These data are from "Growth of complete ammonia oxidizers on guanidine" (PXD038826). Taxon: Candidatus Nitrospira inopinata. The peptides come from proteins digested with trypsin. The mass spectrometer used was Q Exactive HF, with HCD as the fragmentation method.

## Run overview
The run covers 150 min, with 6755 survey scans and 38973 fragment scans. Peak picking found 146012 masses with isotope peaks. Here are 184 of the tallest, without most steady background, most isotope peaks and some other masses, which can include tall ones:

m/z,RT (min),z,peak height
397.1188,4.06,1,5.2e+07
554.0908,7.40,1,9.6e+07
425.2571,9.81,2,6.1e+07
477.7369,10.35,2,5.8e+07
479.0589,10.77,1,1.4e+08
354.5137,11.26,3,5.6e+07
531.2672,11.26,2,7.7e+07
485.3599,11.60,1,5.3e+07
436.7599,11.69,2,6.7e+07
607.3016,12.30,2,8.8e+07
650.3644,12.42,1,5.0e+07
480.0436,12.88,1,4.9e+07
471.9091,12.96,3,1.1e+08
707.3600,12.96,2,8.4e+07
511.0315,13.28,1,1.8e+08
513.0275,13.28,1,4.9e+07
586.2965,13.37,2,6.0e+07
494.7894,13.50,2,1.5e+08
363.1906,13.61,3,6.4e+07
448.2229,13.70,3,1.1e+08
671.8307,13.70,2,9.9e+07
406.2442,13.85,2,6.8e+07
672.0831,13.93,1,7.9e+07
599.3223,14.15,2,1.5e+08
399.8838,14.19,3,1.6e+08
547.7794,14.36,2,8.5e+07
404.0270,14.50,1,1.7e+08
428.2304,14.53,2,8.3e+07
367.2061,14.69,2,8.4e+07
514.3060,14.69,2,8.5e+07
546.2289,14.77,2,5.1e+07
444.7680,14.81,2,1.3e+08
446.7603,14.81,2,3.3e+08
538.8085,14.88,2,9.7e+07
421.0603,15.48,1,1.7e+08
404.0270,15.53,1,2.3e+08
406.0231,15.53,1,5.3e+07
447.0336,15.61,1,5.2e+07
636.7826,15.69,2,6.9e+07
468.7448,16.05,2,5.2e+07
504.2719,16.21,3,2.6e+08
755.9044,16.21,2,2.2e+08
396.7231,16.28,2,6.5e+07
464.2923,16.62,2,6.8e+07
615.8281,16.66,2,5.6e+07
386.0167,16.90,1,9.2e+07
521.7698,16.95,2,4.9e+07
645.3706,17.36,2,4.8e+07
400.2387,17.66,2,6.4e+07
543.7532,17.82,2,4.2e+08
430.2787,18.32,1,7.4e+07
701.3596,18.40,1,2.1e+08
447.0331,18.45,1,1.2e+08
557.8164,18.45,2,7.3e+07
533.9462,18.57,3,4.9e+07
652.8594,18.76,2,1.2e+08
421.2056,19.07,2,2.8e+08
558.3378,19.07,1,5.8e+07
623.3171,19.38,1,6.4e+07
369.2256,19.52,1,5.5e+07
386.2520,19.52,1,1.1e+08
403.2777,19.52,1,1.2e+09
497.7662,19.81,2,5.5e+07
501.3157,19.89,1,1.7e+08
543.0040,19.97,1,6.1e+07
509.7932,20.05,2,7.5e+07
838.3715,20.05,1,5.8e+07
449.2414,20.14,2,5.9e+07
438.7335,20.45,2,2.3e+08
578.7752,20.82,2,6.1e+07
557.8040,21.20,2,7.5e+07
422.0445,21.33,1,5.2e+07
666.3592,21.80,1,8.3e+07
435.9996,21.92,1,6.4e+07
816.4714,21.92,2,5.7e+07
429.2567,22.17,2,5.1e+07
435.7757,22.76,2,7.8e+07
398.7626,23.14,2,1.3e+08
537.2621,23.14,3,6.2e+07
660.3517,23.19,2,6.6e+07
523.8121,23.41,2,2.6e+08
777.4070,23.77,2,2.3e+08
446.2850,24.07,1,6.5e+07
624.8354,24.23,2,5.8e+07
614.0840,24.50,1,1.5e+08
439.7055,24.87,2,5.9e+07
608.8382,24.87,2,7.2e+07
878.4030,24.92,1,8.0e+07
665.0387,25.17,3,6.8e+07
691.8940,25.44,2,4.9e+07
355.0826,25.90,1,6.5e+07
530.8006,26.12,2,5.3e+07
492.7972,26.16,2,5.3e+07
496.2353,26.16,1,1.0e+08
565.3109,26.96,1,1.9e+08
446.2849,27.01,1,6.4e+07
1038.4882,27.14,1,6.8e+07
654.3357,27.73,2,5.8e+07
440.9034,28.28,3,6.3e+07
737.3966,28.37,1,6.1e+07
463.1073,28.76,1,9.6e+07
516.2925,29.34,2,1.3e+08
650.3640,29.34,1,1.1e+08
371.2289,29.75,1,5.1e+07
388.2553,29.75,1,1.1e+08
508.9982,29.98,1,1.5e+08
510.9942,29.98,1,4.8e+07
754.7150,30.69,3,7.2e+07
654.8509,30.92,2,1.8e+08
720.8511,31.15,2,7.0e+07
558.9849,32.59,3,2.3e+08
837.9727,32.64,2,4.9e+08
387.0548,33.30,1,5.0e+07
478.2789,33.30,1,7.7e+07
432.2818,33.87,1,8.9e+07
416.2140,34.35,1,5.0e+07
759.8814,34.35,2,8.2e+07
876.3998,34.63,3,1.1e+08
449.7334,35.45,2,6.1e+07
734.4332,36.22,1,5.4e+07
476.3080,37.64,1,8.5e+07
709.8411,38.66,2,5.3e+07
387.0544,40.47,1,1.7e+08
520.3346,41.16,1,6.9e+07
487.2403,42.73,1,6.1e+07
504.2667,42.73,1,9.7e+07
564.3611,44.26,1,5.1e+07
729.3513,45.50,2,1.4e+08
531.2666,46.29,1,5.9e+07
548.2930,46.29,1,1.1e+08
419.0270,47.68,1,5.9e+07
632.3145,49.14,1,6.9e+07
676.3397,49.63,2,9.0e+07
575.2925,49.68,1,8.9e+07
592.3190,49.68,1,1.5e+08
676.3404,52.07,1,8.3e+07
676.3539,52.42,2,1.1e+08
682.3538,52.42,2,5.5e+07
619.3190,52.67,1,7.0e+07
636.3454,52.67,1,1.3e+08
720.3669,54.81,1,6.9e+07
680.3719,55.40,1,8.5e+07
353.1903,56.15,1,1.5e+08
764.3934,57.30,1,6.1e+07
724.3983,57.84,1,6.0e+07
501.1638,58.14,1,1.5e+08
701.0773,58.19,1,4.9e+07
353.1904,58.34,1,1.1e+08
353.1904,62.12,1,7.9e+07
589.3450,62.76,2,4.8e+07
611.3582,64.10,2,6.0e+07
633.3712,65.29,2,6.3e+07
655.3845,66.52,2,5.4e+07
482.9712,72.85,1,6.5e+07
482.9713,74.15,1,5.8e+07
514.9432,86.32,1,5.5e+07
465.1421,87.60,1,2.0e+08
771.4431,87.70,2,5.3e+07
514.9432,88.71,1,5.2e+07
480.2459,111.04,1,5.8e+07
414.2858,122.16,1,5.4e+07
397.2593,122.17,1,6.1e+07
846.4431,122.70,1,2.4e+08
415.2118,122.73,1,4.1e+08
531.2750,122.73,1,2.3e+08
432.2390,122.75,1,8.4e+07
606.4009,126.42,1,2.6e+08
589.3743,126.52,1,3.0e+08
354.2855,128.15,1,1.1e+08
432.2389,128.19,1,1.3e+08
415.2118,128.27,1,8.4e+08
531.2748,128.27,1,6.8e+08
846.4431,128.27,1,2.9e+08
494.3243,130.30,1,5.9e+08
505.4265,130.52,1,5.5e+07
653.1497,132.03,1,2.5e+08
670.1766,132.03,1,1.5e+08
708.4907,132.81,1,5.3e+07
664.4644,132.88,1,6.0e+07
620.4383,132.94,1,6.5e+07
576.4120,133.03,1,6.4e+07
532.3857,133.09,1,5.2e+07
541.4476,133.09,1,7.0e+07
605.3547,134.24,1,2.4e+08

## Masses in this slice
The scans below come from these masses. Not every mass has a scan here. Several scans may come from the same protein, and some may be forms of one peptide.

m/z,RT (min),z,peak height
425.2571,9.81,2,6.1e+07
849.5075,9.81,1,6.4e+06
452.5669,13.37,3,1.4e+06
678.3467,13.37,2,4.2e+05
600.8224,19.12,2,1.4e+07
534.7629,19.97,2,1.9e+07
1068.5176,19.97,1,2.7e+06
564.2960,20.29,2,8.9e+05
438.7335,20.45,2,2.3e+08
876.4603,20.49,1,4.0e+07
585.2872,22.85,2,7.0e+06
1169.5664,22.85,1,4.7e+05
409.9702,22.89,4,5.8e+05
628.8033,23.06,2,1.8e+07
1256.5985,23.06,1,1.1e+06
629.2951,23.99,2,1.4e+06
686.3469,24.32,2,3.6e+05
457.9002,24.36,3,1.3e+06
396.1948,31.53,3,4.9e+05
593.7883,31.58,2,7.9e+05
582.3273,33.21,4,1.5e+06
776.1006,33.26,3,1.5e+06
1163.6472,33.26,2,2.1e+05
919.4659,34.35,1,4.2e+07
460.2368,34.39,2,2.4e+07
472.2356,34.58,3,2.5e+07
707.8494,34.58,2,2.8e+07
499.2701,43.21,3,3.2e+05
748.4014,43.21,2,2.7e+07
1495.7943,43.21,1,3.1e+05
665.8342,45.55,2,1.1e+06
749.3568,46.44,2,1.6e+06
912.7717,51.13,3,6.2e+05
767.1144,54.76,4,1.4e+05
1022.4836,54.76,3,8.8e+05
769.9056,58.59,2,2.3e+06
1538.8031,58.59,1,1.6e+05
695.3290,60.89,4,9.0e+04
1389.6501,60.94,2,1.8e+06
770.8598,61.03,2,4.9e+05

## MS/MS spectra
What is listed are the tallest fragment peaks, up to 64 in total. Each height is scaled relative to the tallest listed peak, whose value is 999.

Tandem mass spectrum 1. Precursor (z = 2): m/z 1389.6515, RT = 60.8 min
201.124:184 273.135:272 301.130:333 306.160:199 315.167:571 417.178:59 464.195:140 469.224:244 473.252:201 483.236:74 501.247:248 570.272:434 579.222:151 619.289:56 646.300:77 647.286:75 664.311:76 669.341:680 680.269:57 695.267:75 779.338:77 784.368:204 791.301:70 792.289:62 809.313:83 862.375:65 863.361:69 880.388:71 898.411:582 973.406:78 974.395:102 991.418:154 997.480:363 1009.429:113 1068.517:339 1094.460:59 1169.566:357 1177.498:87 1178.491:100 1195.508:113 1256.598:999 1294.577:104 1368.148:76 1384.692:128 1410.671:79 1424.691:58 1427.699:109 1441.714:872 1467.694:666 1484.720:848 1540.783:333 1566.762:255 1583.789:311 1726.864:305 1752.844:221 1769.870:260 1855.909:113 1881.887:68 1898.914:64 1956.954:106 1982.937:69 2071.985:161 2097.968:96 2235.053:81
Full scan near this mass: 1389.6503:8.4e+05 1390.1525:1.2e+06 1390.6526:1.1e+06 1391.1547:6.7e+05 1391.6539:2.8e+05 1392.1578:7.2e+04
Suggested sequence: TVNWYDTEWVGK[Carbamyl]STAVNDVTYMR (0.90)
Protein: Ammonia monooxygenase, subunit B (amoB, A0A0S4KWM9, Candidatus Nitrospira)
Matched peaks: 201.124 is b2; 273.135 is int NW-28; 301.130 is int NW; 306.160 is y2; 315.167 is b3; 417.178 is int TEW; 464.195 is int NWY; 469.224 is y3; 473.252 is a4; 483.236 is b4-18; 501.247 is b4; 570.272 is y4; 579.222 is int NWYD; 646.300 is b5-18; 647.286 is b5-17; 664.311 is b5; 669.341 is y5; 779.338 is b6; 784.368 is y6; 862.375 is b7-18; 863.361 is b7-17; 880.388 is b7; 898.411 is y7; 991.418 is b8-18; 997.480 is y8; 1009.429 is b8; 1068.517 is y9; 1169.566 is y10; 1177.498 is b9-18; 1178.491 is b9-17; 1195.508 is b9; 1256.598 is y11; 1294.577 is b10; 1410.671 is y12-17; 1427.699 is y12; 1467.694 is y13-17; 1484.720 is y13; 1566.762 is y14-17; 1583.789 is y14; 1752.844 is y15-17; 1769.870 is y15; 1881.887 is y16-17; 1898.914 is y16; 1982.937 is y17-17; 2097.968 is y18-17

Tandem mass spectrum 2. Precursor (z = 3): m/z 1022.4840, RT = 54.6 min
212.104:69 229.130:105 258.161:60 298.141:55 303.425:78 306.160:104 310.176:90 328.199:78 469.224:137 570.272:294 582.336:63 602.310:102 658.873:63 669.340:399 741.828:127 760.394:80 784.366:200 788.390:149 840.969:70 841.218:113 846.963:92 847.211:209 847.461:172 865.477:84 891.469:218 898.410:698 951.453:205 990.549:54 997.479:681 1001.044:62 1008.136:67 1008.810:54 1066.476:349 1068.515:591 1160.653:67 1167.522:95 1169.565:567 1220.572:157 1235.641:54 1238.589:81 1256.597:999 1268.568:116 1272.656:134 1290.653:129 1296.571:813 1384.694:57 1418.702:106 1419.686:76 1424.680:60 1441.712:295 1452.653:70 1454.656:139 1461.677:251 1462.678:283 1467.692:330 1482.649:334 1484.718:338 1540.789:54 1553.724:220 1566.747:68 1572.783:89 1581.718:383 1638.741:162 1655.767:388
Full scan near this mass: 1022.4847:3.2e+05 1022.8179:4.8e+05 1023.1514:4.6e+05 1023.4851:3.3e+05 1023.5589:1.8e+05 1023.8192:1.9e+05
Against scan 1, this peptide measures about 287.14 Da heavier. Recurring here: that scan's y5, y6, y7, y8, y9, y10, y11 and y13. Shifted by that mass: that scan's b3 to 602.310 (b5 here), b4 to 788.390 (b6 here), b5 to 951.453 (b7 here), b6 to 1066.476 (b8 here), b7 to 1167.522 (b9 here).
Suggested sequence: MRTVNWYDTEWVGK[Carbamyl]STAVNDVTYMR (0.90)
Protein: Ammonia monooxygenase, subunit B (amoB, A0A0S4KWM9, Candidatus Nitrospira)
Matched peaks: 229.130 is int GK[Carbamyl]; 306.160 is y2; 328.199 is int VGK[Carbamyl]; 469.224 is y3; 570.272 is y4; 602.310 is b5; 669.340 is y5; 741.828 is b11^2+; 760.394 is a6; 784.366 is y6; 788.390 is b6; 898.410 is y7; 951.453 is b7; 997.479 is y8; 1066.476 is b8; 1068.515 is y9; 1167.522 is b9; 1169.565 is y10; 1238.589 is y11-18; 1256.597 is y11; 1268.568 is a10; 1296.571 is b10; 1454.656 is a11; 1467.692 is y24^2+; 1482.649 is b11; 1484.718 is y13; 1553.724 is a12; 1566.747 is y14-17; 1581.718 is b12; 1638.741 is b13

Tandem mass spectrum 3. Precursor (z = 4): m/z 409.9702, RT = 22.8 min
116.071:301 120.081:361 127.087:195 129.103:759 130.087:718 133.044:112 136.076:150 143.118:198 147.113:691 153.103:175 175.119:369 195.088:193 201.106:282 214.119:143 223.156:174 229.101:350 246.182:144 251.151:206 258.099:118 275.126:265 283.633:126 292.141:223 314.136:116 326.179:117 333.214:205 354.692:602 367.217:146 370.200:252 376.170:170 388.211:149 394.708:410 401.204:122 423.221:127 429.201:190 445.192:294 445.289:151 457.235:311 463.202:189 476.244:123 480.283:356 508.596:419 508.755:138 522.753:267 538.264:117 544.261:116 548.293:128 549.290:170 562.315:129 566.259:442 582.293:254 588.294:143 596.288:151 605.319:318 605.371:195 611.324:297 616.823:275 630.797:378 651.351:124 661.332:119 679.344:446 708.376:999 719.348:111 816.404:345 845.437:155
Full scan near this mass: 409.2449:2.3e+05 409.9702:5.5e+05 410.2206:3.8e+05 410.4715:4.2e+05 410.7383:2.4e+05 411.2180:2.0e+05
Suggested sequence: LPGHHHIHPMFSVK (0.99)
Protein: Ammonia monooxygenase, subunit B (amoB, A0A0S4KWM9, Candidatus Nitrospira)
Matched peaks: 120.081 is Imm-F; 129.103 is y1-18; 130.087 is y1-17; 147.113 is y1; 246.182 is y2; 292.141 is int PGH; 333.214 is y3; 354.692 is y6^2+; 376.170 is int PMF; 388.211 is int HHI; 423.221 is y7^2+; 429.201 is int PGHH; 457.235 is y11^3+; 463.202 is int PMFS; 476.244 is y12^3+; 480.283 is y4; 508.596 is y13^3+; 548.293 is y9^2+; 566.259 is int PGHHH; 611.324 is y5; 616.823 is y10^2+; 651.351 is a6; 661.332 is b6-18; 679.344 is b6; 708.376 is y6; 845.437 is y7

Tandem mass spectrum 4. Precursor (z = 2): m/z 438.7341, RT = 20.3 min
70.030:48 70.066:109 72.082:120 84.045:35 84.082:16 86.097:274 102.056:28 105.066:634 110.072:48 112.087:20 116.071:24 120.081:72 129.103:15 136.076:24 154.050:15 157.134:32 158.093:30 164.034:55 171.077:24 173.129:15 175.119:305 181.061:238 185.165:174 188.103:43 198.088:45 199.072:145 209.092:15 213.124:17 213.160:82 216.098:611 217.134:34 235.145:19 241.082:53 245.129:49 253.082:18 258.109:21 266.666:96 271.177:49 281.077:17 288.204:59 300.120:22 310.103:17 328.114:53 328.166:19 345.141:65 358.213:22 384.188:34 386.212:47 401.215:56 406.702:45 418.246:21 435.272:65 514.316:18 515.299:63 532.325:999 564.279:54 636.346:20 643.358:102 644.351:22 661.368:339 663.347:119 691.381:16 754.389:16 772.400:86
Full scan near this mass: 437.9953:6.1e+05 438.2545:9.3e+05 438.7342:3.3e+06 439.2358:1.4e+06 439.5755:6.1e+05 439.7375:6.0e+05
Suggested sequence: SQEPFLR (0.99)
Protein: Ammonia monooxygenase, subunit B (amoB, A0A0S4KWM9, Candidatus Nitrospira)
Matched peaks: 70.066 is Imm-P; 84.045 is Imm-E-18; 86.097 is Imm-L/I; 102.056 is Imm-E; 112.087 is Imm-R-17; 120.081 is Imm-F; 158.093 is y1-17; 175.119 is y1; 188.103 is a2; 198.088 is b2-18; 199.072 is b2-17; 216.098 is b2; 217.134 is int PF-28; 245.129 is int PF; 258.109 is int QE; 266.666 is y4^2+; 271.177 is y2-17; 288.204 is y2; 328.114 is b3-17; 345.141 is b3; 358.213 is int PFL; 386.212 is y6-18^2+; 418.246 is y3-17; 435.272 is y3; 514.316 is y4-18; 515.299 is y4-17; 532.325 is y4; 643.358 is y5-18; 661.368 is y5; 772.400 is y6-17

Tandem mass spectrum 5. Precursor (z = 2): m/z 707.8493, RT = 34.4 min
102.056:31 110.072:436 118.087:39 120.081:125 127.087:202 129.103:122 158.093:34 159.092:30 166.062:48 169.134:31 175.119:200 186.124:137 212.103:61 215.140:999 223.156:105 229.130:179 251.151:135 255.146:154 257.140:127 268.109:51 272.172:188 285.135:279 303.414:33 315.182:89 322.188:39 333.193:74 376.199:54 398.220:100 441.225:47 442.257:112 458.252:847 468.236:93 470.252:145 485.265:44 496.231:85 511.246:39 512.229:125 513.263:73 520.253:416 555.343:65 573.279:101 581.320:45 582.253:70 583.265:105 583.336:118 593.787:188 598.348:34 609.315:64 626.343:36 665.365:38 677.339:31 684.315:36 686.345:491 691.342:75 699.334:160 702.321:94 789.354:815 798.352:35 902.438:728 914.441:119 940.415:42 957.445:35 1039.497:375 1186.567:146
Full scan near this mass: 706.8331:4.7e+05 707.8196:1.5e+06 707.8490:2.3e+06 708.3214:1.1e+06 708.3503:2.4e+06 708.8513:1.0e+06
Suggested sequence: GK[Carbamyl]FHLSEDWPR (0.80); [Carbamyl]-GKFHLSEDWPR (0.05)
Protein: Ammonia monooxygenase, subunit B (amoB, A0A0S4KWM9, Candidatus Nitrospira)
Matched peaks under the best match: 102.056 is Imm-E; 110.072 is Imm-H; 120.081 is Imm-F; 158.093 is y1-17; 159.092 is Imm-W; 175.119 is y1; 212.103 is b2-17; 223.156 is int HL-28; 229.130 is b2; 251.151 is int HL; 255.146 is y2-17; 257.140 is int FH-28; 272.172 is y2; 285.135 is int FH; 376.199 is b3; 398.220 is int FHL; 441.225 is y3-17; 458.252 is y3; 485.265 is a4; 496.231 is b4-17; 511.246 is y8-18^2+; 513.263 is b4; 520.253 is y8^2+; 573.279 is y4; 593.787 is y9^2+; 598.348 is a5; 609.315 is b5-17; 626.343 is b5; 684.315 is y5-18; 699.334 is parent-17^2+; 702.321 is y5; 789.354 is y6; 902.438 is y7; 940.415 is b8-17; 957.445 is b8; 1039.497 is y8; 1186.567 is y9

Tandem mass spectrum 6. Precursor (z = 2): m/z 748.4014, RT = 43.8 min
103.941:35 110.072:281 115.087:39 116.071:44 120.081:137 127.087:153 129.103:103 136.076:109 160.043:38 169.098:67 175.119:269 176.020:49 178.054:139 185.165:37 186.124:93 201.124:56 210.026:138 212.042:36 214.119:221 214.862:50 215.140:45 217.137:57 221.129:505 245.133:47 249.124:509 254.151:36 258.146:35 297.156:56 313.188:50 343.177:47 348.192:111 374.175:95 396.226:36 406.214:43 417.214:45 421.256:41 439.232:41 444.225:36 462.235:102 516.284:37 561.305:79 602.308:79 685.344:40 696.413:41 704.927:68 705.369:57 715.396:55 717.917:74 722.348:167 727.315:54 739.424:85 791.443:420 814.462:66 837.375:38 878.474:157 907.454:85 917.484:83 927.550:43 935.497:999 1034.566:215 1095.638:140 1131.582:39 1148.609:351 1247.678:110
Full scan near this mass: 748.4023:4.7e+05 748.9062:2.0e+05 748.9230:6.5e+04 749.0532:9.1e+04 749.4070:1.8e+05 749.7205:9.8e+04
Suggested sequence: TFVNVGSPSSVFVR (0.99)
Protein: Ammonia monooxygenase, subunit B (amoB, A0A0S4KWM9, Candidatus Nitrospira)
Matched peaks: 120.081 is Imm-F; 175.119 is y1; 186.124 is int VN-28; 214.119 is int VN; 221.129 is a2; 249.124 is b2; 313.188 is int VNV; 348.192 is b3; 396.226 is y7^2+; 421.256 is y3; 444.225 is b4-18; 462.235 is b4; 561.305 is b5; 791.443 is y7; 878.474 is y8; 917.484 is y9-18; 935.497 is y9; 1034.566 is y10; 1131.582 is y11-17; 1148.609 is y11; 1247.678 is y12

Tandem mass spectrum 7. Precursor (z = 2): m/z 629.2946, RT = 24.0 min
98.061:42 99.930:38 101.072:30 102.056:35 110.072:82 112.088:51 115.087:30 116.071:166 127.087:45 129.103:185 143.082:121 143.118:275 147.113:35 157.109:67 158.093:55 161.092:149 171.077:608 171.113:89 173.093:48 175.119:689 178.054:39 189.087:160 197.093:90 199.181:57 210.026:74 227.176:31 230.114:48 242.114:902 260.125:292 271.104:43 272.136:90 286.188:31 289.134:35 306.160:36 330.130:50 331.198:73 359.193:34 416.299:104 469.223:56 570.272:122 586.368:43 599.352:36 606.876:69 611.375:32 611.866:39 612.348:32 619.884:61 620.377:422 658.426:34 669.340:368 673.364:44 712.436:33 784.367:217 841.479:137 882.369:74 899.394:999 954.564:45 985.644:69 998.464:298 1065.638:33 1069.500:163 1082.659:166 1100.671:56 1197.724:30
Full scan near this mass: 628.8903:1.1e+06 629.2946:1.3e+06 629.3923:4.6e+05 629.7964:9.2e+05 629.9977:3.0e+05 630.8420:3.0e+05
Compared with scan 1, this peptide measures about 1520.71 Da lighter. Recurring here: scan 1's y2, y3, y4, y5 and y6.
Suggested sequence: STAVN[Deamidated]DVTYMR (0.99)
Protein: Ammonia monooxygenase, subunit B (amoB, A0A0S4KWM9, Candidatus Nitrospira)
Matched peaks: 112.088 is Imm-R-17; 143.118 is int AV-28; 157.109 is y1-18; 158.093 is y1-17; 161.092 is a2; 171.077 is b2-18; 171.113 is int AV; 173.093 is int TA; 175.119 is y1; 189.087 is b2; 242.114 is b3-18; 260.125 is b3; 289.134 is y2-17; 306.160 is y2; 330.130 is int VN[Deamidated]D; 331.198 is a4; 359.193 is b4; 469.223 is y3; 570.272 is y4; 669.340 is y5; 784.367 is y6; 882.369 is y7-17; 899.394 is y7; 998.464 is y8; 1069.500 is y9

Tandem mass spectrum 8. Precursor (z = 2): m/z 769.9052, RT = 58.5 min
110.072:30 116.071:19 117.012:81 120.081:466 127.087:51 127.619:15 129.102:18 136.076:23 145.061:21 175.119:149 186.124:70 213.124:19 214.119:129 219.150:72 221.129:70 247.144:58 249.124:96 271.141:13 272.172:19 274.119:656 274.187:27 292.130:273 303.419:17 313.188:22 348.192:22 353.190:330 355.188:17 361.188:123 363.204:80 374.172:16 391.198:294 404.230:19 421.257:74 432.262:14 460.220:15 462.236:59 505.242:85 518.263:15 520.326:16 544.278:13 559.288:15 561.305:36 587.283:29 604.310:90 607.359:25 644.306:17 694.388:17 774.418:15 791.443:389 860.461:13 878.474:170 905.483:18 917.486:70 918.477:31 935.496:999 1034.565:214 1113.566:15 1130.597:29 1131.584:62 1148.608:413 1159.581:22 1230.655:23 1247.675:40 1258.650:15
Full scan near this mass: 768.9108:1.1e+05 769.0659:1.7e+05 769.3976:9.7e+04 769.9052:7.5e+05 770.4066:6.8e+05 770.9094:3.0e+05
Compared with scan 6, the neutral mass is about 43.01 Da heavier. The peaks in common include that scan's y1, y3, y7, y8, y9, y10, y11 and y12. Moved by the same mass: that scan's b2 to 292.130, b3 to 391.198, b4 to 505.242, b5 to 604.310.
Suggested sequence: [Carbamyl]-TFVNVGSPSSVFVR (0.85); something unlisted (0.15)
Protein: Ammonia monooxygenase, subunit B (amoB, A0A0S4KWM9, Candidatus Nitrospira)
Matched peaks: 120.081 is Imm-F; 145.061 is b1; 175.119 is y1; 186.124 is int VN-28; 214.119 is int VN; 219.150 is int FV-28; 247.144 is int FV; 271.141 is int NVG; 274.119 is b2-18; 274.187 is y2; 292.130 is b2; 313.188 is int VNV; 361.188 is int FVN; 363.204 is a3; 391.198 is b3; 404.230 is y3-17; 421.257 is y3; 505.242 is b4; 518.263 is int PSSVF; 520.326 is y4; 587.283 is b5-17; 604.310 is b5; 607.359 is y5; 644.306 is b6-17; 694.388 is y6; 774.418 is y7-17; 791.443 is y7; 860.461 is y8-18; 878.474 is y8; 917.486 is y9-18; 918.477 is y9-17; 935.496 is y9; 1034.565 is y10; 1130.597 is y11-18; 1131.584 is y11-17; 1148.608 is y11; 1230.655 is y12-17; 1247.675 is y12

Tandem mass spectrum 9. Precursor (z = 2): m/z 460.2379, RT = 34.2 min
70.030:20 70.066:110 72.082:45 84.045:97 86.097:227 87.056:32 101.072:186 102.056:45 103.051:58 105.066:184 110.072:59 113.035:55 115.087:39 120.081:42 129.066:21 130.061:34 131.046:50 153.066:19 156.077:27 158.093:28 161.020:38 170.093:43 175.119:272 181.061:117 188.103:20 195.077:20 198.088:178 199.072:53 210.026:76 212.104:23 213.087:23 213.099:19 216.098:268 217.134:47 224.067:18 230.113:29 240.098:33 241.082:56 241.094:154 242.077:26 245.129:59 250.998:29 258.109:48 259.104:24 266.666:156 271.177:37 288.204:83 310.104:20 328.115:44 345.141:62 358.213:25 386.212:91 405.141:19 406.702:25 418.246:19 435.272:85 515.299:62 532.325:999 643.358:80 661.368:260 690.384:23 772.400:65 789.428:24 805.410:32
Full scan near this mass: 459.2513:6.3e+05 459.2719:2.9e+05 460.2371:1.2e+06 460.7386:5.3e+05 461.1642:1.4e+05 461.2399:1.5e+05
Against scan 4, the neutral mass is about 43.01 Da heavier. Shared peaks include that scan's y1, y2, y3, y4, y4^2+ and y5. Shifted by that mass: that scan's b2 to 259.104.
Suggested sequence: [Carbamyl]-SQEPFLR (0.90)
Protein: Ammonia monooxygenase, subunit B (amoB, A0A0S4KWM9, Candidatus Nitrospira)
Matched peaks: 70.066 is Imm-P; 84.045 is Imm-E-18; 86.097 is Imm-L/I; 101.072 is Imm-Q; 102.056 is Imm-E; 103.051 is a1; 120.081 is Imm-F; 131.046 is b1; 158.093 is y1-17; 175.119 is y1; 217.134 is int PF-28; 230.113 is int QE-28; 240.098 is int QE-18; 241.094 is b2-18; 242.077 is b2-17; 245.129 is int PF; 258.109 is int QE; 259.104 is b2; 266.666 is y4^2+; 271.177 is y2-17; 288.204 is y2; 358.213 is int PFL; 386.212 is y6-18^2+; 418.246 is y3-17; 435.272 is y3; 515.299 is y4-17; 532.325 is y4; 643.358 is y5-18; 661.368 is y5; 772.400 is y6-17; 789.428 is y6

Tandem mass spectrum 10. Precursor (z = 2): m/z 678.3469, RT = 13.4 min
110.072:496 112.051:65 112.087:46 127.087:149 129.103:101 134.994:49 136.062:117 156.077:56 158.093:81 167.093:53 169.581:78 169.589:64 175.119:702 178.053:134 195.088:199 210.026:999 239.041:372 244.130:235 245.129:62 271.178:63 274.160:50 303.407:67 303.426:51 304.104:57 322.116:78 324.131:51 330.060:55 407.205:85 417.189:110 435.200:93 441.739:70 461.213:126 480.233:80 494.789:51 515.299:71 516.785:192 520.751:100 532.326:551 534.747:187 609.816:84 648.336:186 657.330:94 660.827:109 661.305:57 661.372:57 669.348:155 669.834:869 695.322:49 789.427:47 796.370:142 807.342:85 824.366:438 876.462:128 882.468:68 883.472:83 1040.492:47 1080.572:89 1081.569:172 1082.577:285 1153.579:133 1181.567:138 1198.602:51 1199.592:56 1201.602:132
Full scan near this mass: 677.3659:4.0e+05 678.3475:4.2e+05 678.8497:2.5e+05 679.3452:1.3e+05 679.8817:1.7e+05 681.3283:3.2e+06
Against scan 4, the neutral mass is about 479.23 Da heavier. Recurring here: scan 4's y1, y4 and y5. Shifted by that mass: that scan's b2 to 695.322 (b6 here), b3 to 824.366 (b7 here).
Suggested sequence: HGERSQEPFLR (0.99)
Protein: Ammonia monooxygenase, subunit B (amoB, A0A0S4KWM9, Candidatus Nitrospira)
Matched peaks: 110.072 is Imm-H; 112.087 is Imm-R-17; 158.093 is y1-17; 167.093 is a2; 175.119 is y1; 195.088 is b2; 245.129 is int PF; 271.178 is y2-17; 324.131 is b3; 461.213 is b8^2+; 480.233 is b4; 515.299 is y4-17; 516.785 is y8^2+; 532.326 is y4; 534.747 is b9^2+; 609.816 is y10^2+; 661.372 is y5; 669.834 is parent-17^2+; 695.322 is b6; 789.427 is y6; 796.370 is a7; 807.342 is b7-17; 824.366 is b7; 876.462 is y7; 1153.579 is a10; 1181.567 is b10; 1201.602 is y10-17

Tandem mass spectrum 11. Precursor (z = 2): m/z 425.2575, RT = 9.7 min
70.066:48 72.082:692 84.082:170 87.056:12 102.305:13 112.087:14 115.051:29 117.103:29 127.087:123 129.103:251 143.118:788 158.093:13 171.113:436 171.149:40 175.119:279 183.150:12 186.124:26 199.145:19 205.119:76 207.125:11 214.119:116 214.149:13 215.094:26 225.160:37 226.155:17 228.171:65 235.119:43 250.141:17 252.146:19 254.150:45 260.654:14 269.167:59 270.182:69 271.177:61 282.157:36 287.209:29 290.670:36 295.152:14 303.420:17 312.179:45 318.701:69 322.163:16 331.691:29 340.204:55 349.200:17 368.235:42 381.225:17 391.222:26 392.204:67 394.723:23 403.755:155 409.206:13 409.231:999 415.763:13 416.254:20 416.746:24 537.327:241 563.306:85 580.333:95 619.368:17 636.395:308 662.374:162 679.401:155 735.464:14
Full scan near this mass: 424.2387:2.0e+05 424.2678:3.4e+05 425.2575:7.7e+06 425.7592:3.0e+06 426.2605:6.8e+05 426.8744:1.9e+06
Suggested sequence: [Carbamyl]-AVVKPHR (0.85); something unlisted (0.15)
Protein: Ammonia monooxygenase, subunit B (amoB, A0A0S4KWM9, Candidatus Nitrospira)
Matched peaks: 70.066 is Imm-P; 72.082 is Imm-V; 84.082 is Imm-K-17; 87.056 is a1; 112.087 is Imm-R-17; 115.051 is b1; 158.093 is y1-17; 171.149 is int VV-28; 175.119 is y1; 186.124 is a2; 199.145 is int VV; 207.125 is int PH-28; 214.119 is b2; 226.155 is int KP; 228.171 is int VK; 235.119 is int PH; 260.654 is y4-17^2+; 269.167 is y4^2+; 295.152 is y2-17; 312.179 is y2; 318.701 is y5^2+; 368.235 is y6^2+; 391.222 is y3-18; 392.204 is y3-17; 409.231 is y3; 416.254 is parent-18^2+; 416.746 is parent-17^2+; 537.327 is y4; 619.368 is y5-17; 636.395 is y5; 735.464 is y6

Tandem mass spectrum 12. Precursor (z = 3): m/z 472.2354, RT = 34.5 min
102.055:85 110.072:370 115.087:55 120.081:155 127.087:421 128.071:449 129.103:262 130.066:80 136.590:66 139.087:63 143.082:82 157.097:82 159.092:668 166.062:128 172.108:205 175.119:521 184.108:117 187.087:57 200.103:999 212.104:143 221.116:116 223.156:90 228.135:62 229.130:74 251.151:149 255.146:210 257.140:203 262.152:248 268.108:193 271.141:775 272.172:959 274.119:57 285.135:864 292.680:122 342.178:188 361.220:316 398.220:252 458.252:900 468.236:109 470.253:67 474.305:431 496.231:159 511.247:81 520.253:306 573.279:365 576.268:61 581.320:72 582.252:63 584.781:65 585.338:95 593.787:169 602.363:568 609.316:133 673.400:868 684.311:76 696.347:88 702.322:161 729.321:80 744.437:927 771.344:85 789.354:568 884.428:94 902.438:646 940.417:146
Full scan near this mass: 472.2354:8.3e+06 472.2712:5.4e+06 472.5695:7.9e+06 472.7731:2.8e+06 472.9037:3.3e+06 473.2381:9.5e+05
Suggested sequence: GK[Carbamyl]FHLSEDWPR (0.70); [Carbamyl]-GKFHLSEDWPR (0.20)
Protein: Ammonia monooxygenase, subunit B (amoB, A0A0S4KWM9, Candidatus Nitrospira)
Matched peaks under the best match: 102.055 is Imm-E; 110.072 is Imm-H; 120.081 is Imm-F; 136.590 is y2^2+; 159.092 is Imm-W; 175.119 is y1; 212.104 is b2-17; 221.116 is y3-17^2+; 223.156 is int HL-28; 229.130 is b2; 251.151 is int HL; 255.146 is y2-17; 257.140 is int FH-28; 272.172 is y2; 285.135 is int FH; 398.220 is int FHL; 458.252 is y3; 496.231 is b4-17; 511.247 is y8-18^2+; 520.253 is y8^2+; 573.279 is y4; 584.781 is y9-18^2+; 593.787 is y9^2+; 609.316 is b5-17; 684.311 is y5-18; 696.347 is b6-17; 702.322 is y5; 771.344 is y6-18; 789.354 is y6; 884.428 is y7-18; 902.438 is y7; 940.417 is b8-17

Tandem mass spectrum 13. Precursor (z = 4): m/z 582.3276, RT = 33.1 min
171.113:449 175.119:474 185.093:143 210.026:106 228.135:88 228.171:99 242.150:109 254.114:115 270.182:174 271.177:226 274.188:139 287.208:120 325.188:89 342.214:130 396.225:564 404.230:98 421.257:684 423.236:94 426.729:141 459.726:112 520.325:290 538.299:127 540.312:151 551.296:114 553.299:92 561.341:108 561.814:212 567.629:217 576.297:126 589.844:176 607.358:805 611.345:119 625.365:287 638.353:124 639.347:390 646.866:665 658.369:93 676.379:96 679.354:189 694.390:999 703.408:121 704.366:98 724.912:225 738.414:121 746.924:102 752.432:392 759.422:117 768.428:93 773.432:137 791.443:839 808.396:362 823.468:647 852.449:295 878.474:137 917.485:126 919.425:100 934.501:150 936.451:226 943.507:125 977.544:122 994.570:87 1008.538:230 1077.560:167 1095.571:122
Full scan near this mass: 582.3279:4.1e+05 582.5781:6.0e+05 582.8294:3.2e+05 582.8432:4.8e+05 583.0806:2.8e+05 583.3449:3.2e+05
Suggested sequence: not identified

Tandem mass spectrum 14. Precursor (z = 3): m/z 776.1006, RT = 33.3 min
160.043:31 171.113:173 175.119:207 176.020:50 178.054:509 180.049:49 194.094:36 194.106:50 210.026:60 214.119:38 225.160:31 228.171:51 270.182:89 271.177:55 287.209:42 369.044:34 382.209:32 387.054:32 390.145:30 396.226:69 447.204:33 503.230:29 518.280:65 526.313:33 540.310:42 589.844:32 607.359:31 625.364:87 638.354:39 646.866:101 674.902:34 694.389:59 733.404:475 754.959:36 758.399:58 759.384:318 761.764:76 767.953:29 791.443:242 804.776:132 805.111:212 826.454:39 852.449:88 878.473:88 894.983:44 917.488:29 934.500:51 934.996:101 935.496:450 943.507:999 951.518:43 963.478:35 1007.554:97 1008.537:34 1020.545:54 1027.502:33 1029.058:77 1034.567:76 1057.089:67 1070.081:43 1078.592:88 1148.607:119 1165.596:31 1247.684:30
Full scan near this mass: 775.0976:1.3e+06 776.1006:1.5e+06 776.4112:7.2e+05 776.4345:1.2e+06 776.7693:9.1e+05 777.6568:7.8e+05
Compared with scan 8, the neutral mass is about 787.48 Da heavier. Shared peaks include that scan's y5, y6, y7, y8, y9, y10, y11 and y12.
Suggested sequence: AVVK[Carbamyl]PHRTFVNVGSPSSVFVR (0.90)
Protein: Ammonia monooxygenase, subunit B (amoB, A0A0S4KWM9, Candidatus Nitrospira)
Matched peaks: 171.113 is b2; 175.119 is y1; 214.119 is int VN; 270.182 is b3; 271.177 is int VK[Carbamyl]; 396.226 is y7^2+; 540.310 is b9^2+; 589.844 is b10^2+; 607.359 is y5; 638.354 is b11-17^2+; 646.866 is b11^2+; 694.389 is y6; 791.443 is y7; 826.454 is y15^2+; 878.473 is y8; 894.983 is y16^2+; 917.488 is y9-18; 934.500 is y17-18^2+; 934.996 is y17-17^2+; 935.496 is y9; 943.507 is y17^2+; 1020.545 is y18-17^2+; 1029.058 is y18^2+; 1034.567 is y10; 1070.081 is y19-17^2+; 1078.592 is y19^2+; 1148.607 is y11; 1247.684 is y12

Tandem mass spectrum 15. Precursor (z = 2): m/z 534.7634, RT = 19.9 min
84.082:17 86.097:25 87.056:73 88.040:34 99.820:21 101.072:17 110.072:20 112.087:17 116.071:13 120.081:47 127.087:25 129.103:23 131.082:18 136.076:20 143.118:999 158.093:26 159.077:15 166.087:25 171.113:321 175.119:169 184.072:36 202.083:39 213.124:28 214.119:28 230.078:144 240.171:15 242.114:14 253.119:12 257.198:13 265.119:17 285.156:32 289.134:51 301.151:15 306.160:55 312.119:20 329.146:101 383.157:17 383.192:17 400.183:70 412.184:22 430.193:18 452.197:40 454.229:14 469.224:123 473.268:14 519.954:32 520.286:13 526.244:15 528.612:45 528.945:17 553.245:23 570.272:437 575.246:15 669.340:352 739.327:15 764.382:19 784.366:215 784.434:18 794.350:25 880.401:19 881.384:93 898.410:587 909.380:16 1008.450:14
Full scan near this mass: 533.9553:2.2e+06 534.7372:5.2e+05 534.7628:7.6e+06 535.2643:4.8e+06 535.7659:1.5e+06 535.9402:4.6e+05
Against scan 7, the neutral mass is about 189.06 Da lighter. Recurring here: scan 7's y1, y2, y3, y4, y5 and y6.
Suggested sequence: AVNDVTYMR (0.99)
Protein: Ammonia monooxygenase, subunit B (amoB, A0A0S4KWM9, Candidatus Nitrospira)
Matched peaks: 87.056 is Imm-N; 88.040 is Imm-D; 112.087 is Imm-R-17; 136.076 is Imm-Y; 143.118 is a2; 158.093 is y1-17; 171.113 is b2; 175.119 is y1; 202.083 is int ND-28; 214.119 is int VN; 230.078 is int ND; 265.119 is int TY; 285.156 is b3; 289.134 is y2-17; 306.160 is y2; 329.146 is int VND; 383.157 is b4-17; 400.183 is b4; 430.193 is int NDVT; 452.197 is y3-17; 469.224 is y3; 526.244 is parent-17^2+; 553.245 is y4-17; 570.272 is y4; 669.340 is y5; 784.366 is y6; 880.401 is y7-18; 881.384 is y7-17; 898.410 is y7

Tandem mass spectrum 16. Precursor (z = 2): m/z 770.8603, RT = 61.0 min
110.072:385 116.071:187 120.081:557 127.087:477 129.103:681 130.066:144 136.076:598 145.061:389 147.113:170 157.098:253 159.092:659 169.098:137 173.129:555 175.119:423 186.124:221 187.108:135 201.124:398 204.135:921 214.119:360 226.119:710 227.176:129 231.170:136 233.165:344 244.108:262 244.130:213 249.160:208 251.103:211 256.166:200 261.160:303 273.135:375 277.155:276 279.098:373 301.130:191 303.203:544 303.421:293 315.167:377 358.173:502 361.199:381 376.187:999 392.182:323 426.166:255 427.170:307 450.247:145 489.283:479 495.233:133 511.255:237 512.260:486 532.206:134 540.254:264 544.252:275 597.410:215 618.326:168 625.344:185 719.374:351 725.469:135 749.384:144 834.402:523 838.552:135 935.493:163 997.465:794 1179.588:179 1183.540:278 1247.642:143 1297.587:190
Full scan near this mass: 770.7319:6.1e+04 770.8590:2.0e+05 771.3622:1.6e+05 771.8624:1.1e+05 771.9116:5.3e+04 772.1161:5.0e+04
Suggested sequence: [Carbamyl]-TVNWYDTEWVGK (0.90)
Protein: Ammonia monooxygenase, subunit B (amoB, A0A0S4KWM9, Candidatus Nitrospira)
Matched peaks: 129.103 is y1-18; 136.076 is Imm-Y; 145.061 is b1; 147.113 is y1; 159.092 is Imm-W; 186.124 is y2-18; 187.108 is y2-17; 204.135 is y2; 226.119 is b2-18; 244.130 is b2; 303.203 is y3; 358.173 is b3; 489.283 is y4; 532.206 is int DTEW; 544.252 is b4; 618.326 is y5; 719.374 is y6; 834.402 is y7; 997.465 is y8; 1183.540 is y9; 1297.587 is y10

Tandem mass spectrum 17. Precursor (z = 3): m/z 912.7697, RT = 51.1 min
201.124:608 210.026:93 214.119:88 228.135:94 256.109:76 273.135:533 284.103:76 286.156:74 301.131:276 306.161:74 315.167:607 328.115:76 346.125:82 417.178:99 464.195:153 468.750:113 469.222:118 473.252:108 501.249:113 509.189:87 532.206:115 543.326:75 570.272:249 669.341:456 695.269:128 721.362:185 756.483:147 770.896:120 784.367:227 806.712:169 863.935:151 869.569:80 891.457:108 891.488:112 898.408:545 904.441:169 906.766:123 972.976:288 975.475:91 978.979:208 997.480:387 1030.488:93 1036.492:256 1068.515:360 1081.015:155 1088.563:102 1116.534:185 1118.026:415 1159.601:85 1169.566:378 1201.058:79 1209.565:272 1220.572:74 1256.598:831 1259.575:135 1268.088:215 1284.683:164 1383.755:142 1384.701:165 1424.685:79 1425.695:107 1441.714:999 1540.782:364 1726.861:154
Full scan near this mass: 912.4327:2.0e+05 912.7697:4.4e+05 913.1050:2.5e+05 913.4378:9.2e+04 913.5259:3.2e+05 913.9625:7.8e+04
Suggested sequence: TVNWYDTEWVGKSTAVNDVTYMR at M+1 (0.99)
Protein: Ammonia monooxygenase, subunit B (amoB, A0A0S4KWM9, Candidatus Nitrospira)
Matched peaks: 201.124 is b2; 214.119 is int VN; 273.135 is int NW-28; 286.156 is int WV; 301.131 is int NW; 306.161 is y2; 315.167 is b3; 328.115 is int DTE-18; 346.125 is int DTE; 417.178 is int TEW; 464.195 is int NWY; 469.222 is y3; 473.252 is a4; 501.249 is b4; 509.189 is int YDTE; 532.206 is int DTEW; 570.272 is y4; 669.341 is y5; 721.362 is y13^2+; 770.896 is y14^2+; 784.367 is y6; 863.935 is y15^2+; 898.408 is y7; 978.979 is y17^2+; 997.480 is y8; 1036.492 is y18^2+; 1068.515 is y9; 1118.026 is y19^2+; 1169.566 is y10; 1256.598 is y11; 1259.575 is y21-17^2+; 1268.088 is y21^2+; 1384.701 is y12; 1424.685 is y13-17; 1425.695 is y13-17 M+1; 1441.714 is y13; 1540.782 is y14; 1726.861 is y15

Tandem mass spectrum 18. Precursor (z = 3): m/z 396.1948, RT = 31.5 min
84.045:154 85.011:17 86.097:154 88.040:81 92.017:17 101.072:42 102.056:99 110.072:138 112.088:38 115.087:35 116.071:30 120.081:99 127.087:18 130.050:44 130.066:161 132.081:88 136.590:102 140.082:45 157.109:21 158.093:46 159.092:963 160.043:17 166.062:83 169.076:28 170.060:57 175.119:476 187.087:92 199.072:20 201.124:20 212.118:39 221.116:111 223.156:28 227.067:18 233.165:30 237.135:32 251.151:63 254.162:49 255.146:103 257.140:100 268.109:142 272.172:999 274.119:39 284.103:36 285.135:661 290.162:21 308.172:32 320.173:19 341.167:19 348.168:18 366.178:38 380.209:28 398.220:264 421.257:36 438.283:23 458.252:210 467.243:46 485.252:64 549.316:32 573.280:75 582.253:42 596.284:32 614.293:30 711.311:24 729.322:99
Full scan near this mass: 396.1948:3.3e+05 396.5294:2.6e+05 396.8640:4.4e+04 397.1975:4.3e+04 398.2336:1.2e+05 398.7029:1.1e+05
Suggested sequence: FHLSEDWPR (0.99)
Protein: Ammonia monooxygenase, subunit B (amoB, A0A0S4KWM9, Candidatus Nitrospira)
Matched peaks: 84.045 is Imm-E-18; 86.097 is Imm-L/I; 88.040 is Imm-D; 102.056 is Imm-E; 110.072 is Imm-H; 112.088 is Imm-R-17; 120.081 is Imm-F; 136.590 is y2^2+; 157.109 is y1-18; 158.093 is y1-17; 159.092 is Imm-W; 175.119 is y1; 201.124 is int LS; 221.116 is y3-17^2+; 223.156 is int HL-28; 251.151 is int HL; 254.162 is y2-18; 255.146 is y2-17; 257.140 is a2; 272.172 is y2; 285.135 is b2; 380.209 is b3-18; 398.220 is b3; 458.252 is y3; 467.243 is b4-18; 485.252 is b4; 573.280 is y4; 596.284 is b5-18; 614.293 is b5; 711.311 is b6-18; 729.322 is b6

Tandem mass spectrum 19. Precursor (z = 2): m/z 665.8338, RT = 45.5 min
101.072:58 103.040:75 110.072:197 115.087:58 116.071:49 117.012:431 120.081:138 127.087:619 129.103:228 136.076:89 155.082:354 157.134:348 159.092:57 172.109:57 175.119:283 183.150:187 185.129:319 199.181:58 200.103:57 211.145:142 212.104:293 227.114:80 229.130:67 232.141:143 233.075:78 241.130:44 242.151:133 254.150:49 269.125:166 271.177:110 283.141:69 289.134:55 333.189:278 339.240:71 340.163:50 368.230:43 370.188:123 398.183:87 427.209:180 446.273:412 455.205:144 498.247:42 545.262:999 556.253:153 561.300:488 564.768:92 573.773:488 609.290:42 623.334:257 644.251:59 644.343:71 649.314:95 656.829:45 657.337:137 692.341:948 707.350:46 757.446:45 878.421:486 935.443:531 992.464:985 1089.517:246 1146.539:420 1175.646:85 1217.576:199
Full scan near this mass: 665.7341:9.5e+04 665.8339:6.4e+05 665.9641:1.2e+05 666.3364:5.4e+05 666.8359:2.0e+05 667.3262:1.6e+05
Suggested sequence: IAGPGGWMDITGR (0.99)
Protein: Ammonia monooxygenase, subunit B (amoB, A0A0S4KWM9, Candidatus Nitrospira)
Matched peaks: 127.087 is int GP-28; 155.082 is int GP; 157.134 is a2; 159.092 is Imm-W; 175.119 is y1; 185.129 is b2; 212.104 is int GPG; 232.141 is y2; 242.151 is b3; 269.125 is int GPGG; 283.141 is int AGPG; 333.189 is y3; 398.183 is int PGGW; 446.273 is y4; 545.262 is y10^2+; 561.300 is y5; 564.768 is y11-18^2+; 573.773 is y11^2+; 609.290 is y12^2+; 644.251 is int PGGWMD; 656.829 is parent-18^2+; 692.341 is y6; 878.421 is y7; 935.443 is y8; 992.464 is y9; 1089.517 is y10; 1146.539 is y11; 1217.576 is y12

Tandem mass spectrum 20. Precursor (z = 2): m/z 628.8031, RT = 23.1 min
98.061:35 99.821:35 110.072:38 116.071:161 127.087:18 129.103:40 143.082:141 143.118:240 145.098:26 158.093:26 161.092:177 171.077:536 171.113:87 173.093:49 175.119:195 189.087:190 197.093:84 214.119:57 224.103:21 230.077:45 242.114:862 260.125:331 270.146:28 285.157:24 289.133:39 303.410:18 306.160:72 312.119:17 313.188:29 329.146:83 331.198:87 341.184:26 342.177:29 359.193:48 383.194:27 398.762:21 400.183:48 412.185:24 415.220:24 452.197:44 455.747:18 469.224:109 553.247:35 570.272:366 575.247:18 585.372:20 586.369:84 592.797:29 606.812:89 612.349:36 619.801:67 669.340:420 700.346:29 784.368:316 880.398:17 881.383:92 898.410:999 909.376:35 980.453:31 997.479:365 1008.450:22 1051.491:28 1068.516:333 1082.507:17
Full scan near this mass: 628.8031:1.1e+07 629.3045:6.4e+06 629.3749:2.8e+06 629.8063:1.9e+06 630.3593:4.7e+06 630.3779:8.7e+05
Relative to scan 7, this peptide measures about 0.98 Da lighter. Recurring here: that scan's b3, b4, y1, y2, y3, y4, y5 and y6. Shifted by that mass: that scan's y7 to 898.410, y8 to 997.479, y9 to 1068.516.
Suggested sequence: STAVNDVTYMR (0.99)
Protein: Ammonia monooxygenase, subunit B (amoB, A0A0S4KWM9, Candidatus Nitrospira)
Matched peaks: 143.118 is int AV-28; 145.098 is int TA-28; 158.093 is y1-17; 161.092 is a2; 171.077 is b2-18; 171.113 is int AV; 173.093 is int TA; 175.119 is y1; 189.087 is b2; 214.119 is int VN; 230.077 is int ND; 242.114 is b3-18; 260.125 is b3; 285.157 is int AVN; 289.133 is y2-17; 306.160 is y2; 329.146 is int VND; 331.198 is a4; 341.184 is b4-18; 359.193 is b4; 400.183 is int AVND; 452.197 is y3-17; 469.224 is y3; 553.247 is y4-17; 570.272 is y4; 619.801 is parent-18^2+; 669.340 is y5; 784.368 is y6; 880.398 is y7-18; 881.383 is y7-17; 898.410 is y7; 980.453 is y8-17; 997.479 is y8; 1051.491 is y9-17; 1068.516 is y9

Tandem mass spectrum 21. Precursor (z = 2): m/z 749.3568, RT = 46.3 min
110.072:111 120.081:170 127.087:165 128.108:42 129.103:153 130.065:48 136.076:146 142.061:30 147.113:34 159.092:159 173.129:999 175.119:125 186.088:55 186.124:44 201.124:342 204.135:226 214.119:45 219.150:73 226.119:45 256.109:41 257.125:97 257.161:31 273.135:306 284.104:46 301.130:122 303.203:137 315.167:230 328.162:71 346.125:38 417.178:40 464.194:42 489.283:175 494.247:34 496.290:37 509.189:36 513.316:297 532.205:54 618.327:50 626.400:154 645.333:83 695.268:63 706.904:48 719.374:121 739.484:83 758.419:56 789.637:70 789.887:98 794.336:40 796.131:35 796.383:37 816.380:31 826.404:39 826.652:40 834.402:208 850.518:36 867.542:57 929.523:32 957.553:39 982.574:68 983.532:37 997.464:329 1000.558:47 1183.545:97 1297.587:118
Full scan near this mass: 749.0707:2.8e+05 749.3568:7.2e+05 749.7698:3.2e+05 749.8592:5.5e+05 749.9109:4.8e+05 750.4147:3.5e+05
Compared with scan 16, the neutral mass is about 43.01 Da lighter. Shared peaks include scan 16's y3, y4, y5, y6, y7, y8, y9 and y10. Shifted by that mass: that scan's b2 to 201.124, b3 to 315.167.
Suggested sequence: TVNWYDTEWVGK (0.99)
Protein: Ammonia monooxygenase, subunit B (amoB, A0A0S4KWM9, Candidatus Nitrospira)
Matched peaks: 129.103 is y1-18; 136.076 is Imm-Y; 147.113 is y1; 159.092 is Imm-W; 173.129 is a2; 186.124 is y2-18; 201.124 is b2; 204.135 is y2; 214.119 is int VN; 273.135 is int NW-28; 301.130 is int NW; 303.203 is y3; 315.167 is b3; 346.125 is int DTE; 417.178 is int TEW; 464.194 is int NWY; 489.283 is y4; 509.189 is int YDTE; 532.205 is int DTEW; 618.327 is y5; 719.374 is y6; 834.402 is y7; 997.464 is y8; 1183.545 is y9; 1297.587 is y10

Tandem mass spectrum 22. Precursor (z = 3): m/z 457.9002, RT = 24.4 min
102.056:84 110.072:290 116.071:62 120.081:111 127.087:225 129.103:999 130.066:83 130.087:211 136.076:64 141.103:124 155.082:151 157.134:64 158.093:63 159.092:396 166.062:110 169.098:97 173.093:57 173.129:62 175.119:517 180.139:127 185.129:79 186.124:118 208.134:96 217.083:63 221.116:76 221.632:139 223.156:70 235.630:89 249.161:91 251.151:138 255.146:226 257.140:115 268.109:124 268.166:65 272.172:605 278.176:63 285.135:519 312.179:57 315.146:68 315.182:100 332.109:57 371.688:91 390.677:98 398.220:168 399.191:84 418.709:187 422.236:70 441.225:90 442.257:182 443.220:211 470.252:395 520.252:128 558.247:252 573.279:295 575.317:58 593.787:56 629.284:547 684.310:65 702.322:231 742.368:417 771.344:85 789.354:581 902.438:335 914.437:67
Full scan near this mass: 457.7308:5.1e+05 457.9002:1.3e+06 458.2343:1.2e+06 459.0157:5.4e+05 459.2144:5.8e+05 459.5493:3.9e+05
Compared with scan 18, the neutral mass is about 185.12 Da heavier. Shared peaks include that scan's y1, y2 and y4. Moved by the same mass: that scan's b2 to 470.252 (b4 here), b6 to 914.437 (b8 here).
Suggested sequence: GKFHLSEDWPR (0.99)
Protein: Ammonia monooxygenase, subunit B (amoB, A0A0S4KWM9, Candidatus Nitrospira)
Matched peaks: 102.056 is Imm-E; 110.072 is Imm-H; 120.081 is Imm-F; 158.093 is y1-17; 159.092 is Imm-W; 169.098 is b2-17; 175.119 is y1; 186.124 is b2; 217.083 is int SE; 221.116 is y3-17^2+; 223.156 is int HL-28; 235.630 is b4^2+; 251.151 is int HL; 255.146 is y2-17; 257.140 is int FH-28; 272.172 is y2; 285.135 is int FH; 315.182 is b3-18; 332.109 is int SED; 398.220 is int FHL; 441.225 is y3-17; 442.257 is a4; 470.252 is b4; 520.252 is y8^2+; 573.279 is y4; 593.787 is y9^2+; 684.310 is y5-18; 702.322 is y5; 771.344 is y6-18; 789.354 is y6; 902.438 is y7; 914.437 is b8

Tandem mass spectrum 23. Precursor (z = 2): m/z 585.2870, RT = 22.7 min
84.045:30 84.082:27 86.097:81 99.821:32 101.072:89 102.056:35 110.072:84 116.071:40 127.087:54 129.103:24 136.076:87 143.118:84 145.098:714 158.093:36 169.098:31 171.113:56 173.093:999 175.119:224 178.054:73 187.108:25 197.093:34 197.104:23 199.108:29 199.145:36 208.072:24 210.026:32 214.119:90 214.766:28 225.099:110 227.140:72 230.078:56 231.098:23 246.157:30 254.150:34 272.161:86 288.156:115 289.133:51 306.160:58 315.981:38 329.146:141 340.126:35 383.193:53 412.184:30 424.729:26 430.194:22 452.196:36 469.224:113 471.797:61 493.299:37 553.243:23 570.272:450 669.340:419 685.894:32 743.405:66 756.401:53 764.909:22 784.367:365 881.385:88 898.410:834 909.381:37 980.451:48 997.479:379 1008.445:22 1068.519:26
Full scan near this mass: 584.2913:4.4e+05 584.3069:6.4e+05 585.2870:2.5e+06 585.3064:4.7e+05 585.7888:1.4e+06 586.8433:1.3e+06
Relative to scan 20, this peptide measures about 87.03 Da lighter. The peaks in common include that scan's y2, y3, y4, y5, y6, y7, y8 and y9. Moved by the same mass: scan 20's b3 to 173.093 (b2 here), b4 to 272.161 (b3 here).
Suggested sequence: TAVNDVTYMR (0.99)
Protein: Ammonia monooxygenase, subunit B (amoB, A0A0S4KWM9, Candidatus Nitrospira)
Matched peaks: 136.076 is Imm-Y; 143.118 is int AV-28; 145.098 is a2; 158.093 is y1-17; 171.113 is int AV; 173.093 is b2; 175.119 is y1; 214.119 is int VN; 230.078 is int ND; 254.150 is b3-18; 272.161 is b3; 289.133 is y2-17; 306.160 is y2; 329.146 is int VND; 430.194 is int NDVT; 452.196 is y3-17; 469.224 is y3; 553.243 is y4-17; 570.272 is y4; 669.340 is y5; 784.367 is y6; 881.385 is y7-17; 898.410 is y7; 980.451 is y8-17; 997.479 is y8; 1068.519 is y9

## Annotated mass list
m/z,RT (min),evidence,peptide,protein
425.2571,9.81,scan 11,[Carbamyl]-AVVKPHR,amoB
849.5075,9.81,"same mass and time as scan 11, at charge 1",[Carbamyl]-AVVKPHR,amoB
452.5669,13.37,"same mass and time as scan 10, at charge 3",HGERSQEPFLR,amoB
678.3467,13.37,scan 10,HGERSQEPFLR,amoB
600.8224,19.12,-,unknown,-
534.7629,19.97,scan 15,AVNDVTYMR,amoB
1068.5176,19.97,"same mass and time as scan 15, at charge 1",AVNDVTYMR,amoB
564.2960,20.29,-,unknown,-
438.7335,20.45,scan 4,SQEPFLR,amoB
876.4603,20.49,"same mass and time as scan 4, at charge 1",SQEPFLR,amoB
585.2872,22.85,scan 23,TAVNDVTYMR,amoB
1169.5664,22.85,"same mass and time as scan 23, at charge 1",TAVNDVTYMR,amoB
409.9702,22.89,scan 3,LPGHHHIHPMFSVK,amoB
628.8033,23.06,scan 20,STAVNDVTYMR,amoB
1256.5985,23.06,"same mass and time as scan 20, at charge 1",STAVNDVTYMR,amoB
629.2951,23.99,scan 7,STAVN[Deamidated]DVTYMR,amoB
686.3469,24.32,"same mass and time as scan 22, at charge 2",GKFHLSEDWPR,amoB
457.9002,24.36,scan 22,GKFHLSEDWPR,amoB
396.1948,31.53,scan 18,FHLSEDWPR,amoB
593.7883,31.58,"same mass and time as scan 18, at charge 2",FHLSEDWPR,amoB
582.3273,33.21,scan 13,unknown,-
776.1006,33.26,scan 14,AVVK[Carbamyl]PHRTFVNVGSPSSVFVR,amoB
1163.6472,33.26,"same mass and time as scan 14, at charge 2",AVVK[Carbamyl]PHRTFVNVGSPSSVFVR,amoB
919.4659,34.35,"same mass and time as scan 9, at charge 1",[Carbamyl]-SQEPFLR,amoB
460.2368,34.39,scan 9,[Carbamyl]-SQEPFLR,amoB
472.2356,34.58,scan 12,GK[Carbamyl]FHLSEDWPR (site uncertain),amoB
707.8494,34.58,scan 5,GK[Carbamyl]FHLSEDWPR (site uncertain),amoB
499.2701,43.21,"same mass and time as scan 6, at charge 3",TFVNVGSPSSVFVR,amoB
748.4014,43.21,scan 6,TFVNVGSPSSVFVR,amoB
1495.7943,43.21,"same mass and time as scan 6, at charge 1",TFVNVGSPSSVFVR,amoB
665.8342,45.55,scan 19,IAGPGGWMDITGR,amoB
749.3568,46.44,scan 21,TVNWYDTEWVGK,amoB
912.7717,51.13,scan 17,TVNWYDTEWVGKSTAVNDVTYMR at M+1,amoB
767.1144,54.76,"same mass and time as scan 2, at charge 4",MRTVNWYDTEWVGK[Carbamyl]STAVNDVTYMR,amoB
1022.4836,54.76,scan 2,MRTVNWYDTEWVGK[Carbamyl]STAVNDVTYMR,amoB
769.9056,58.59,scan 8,[Carbamyl]-TFVNVGSPSSVFVR,amoB
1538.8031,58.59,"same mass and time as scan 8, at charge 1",[Carbamyl]-TFVNVGSPSSVFVR,amoB
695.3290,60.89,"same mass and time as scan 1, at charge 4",TVNWYDTEWVGK[Carbamyl]STAVNDVTYMR,amoB
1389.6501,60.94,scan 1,TVNWYDTEWVGK[Carbamyl]STAVNDVTYMR,amoB
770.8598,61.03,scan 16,[Carbamyl]-TVNWYDTEWVGK,amoB

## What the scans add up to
- Scans 1, 2, 3, 4, 5, 6, 7, 8, 9, 10, 11, 12, 14, 15, 16, 17, 18, 19, 20, 21, 22 and 23: 15 peptides of Ammonia monooxygenase, subunit B (amoB, A0A0S4KWM9, Candidatus Nitrospira). These scans cover residues 34-101, 133-146 and 151-163 of its 419 residues.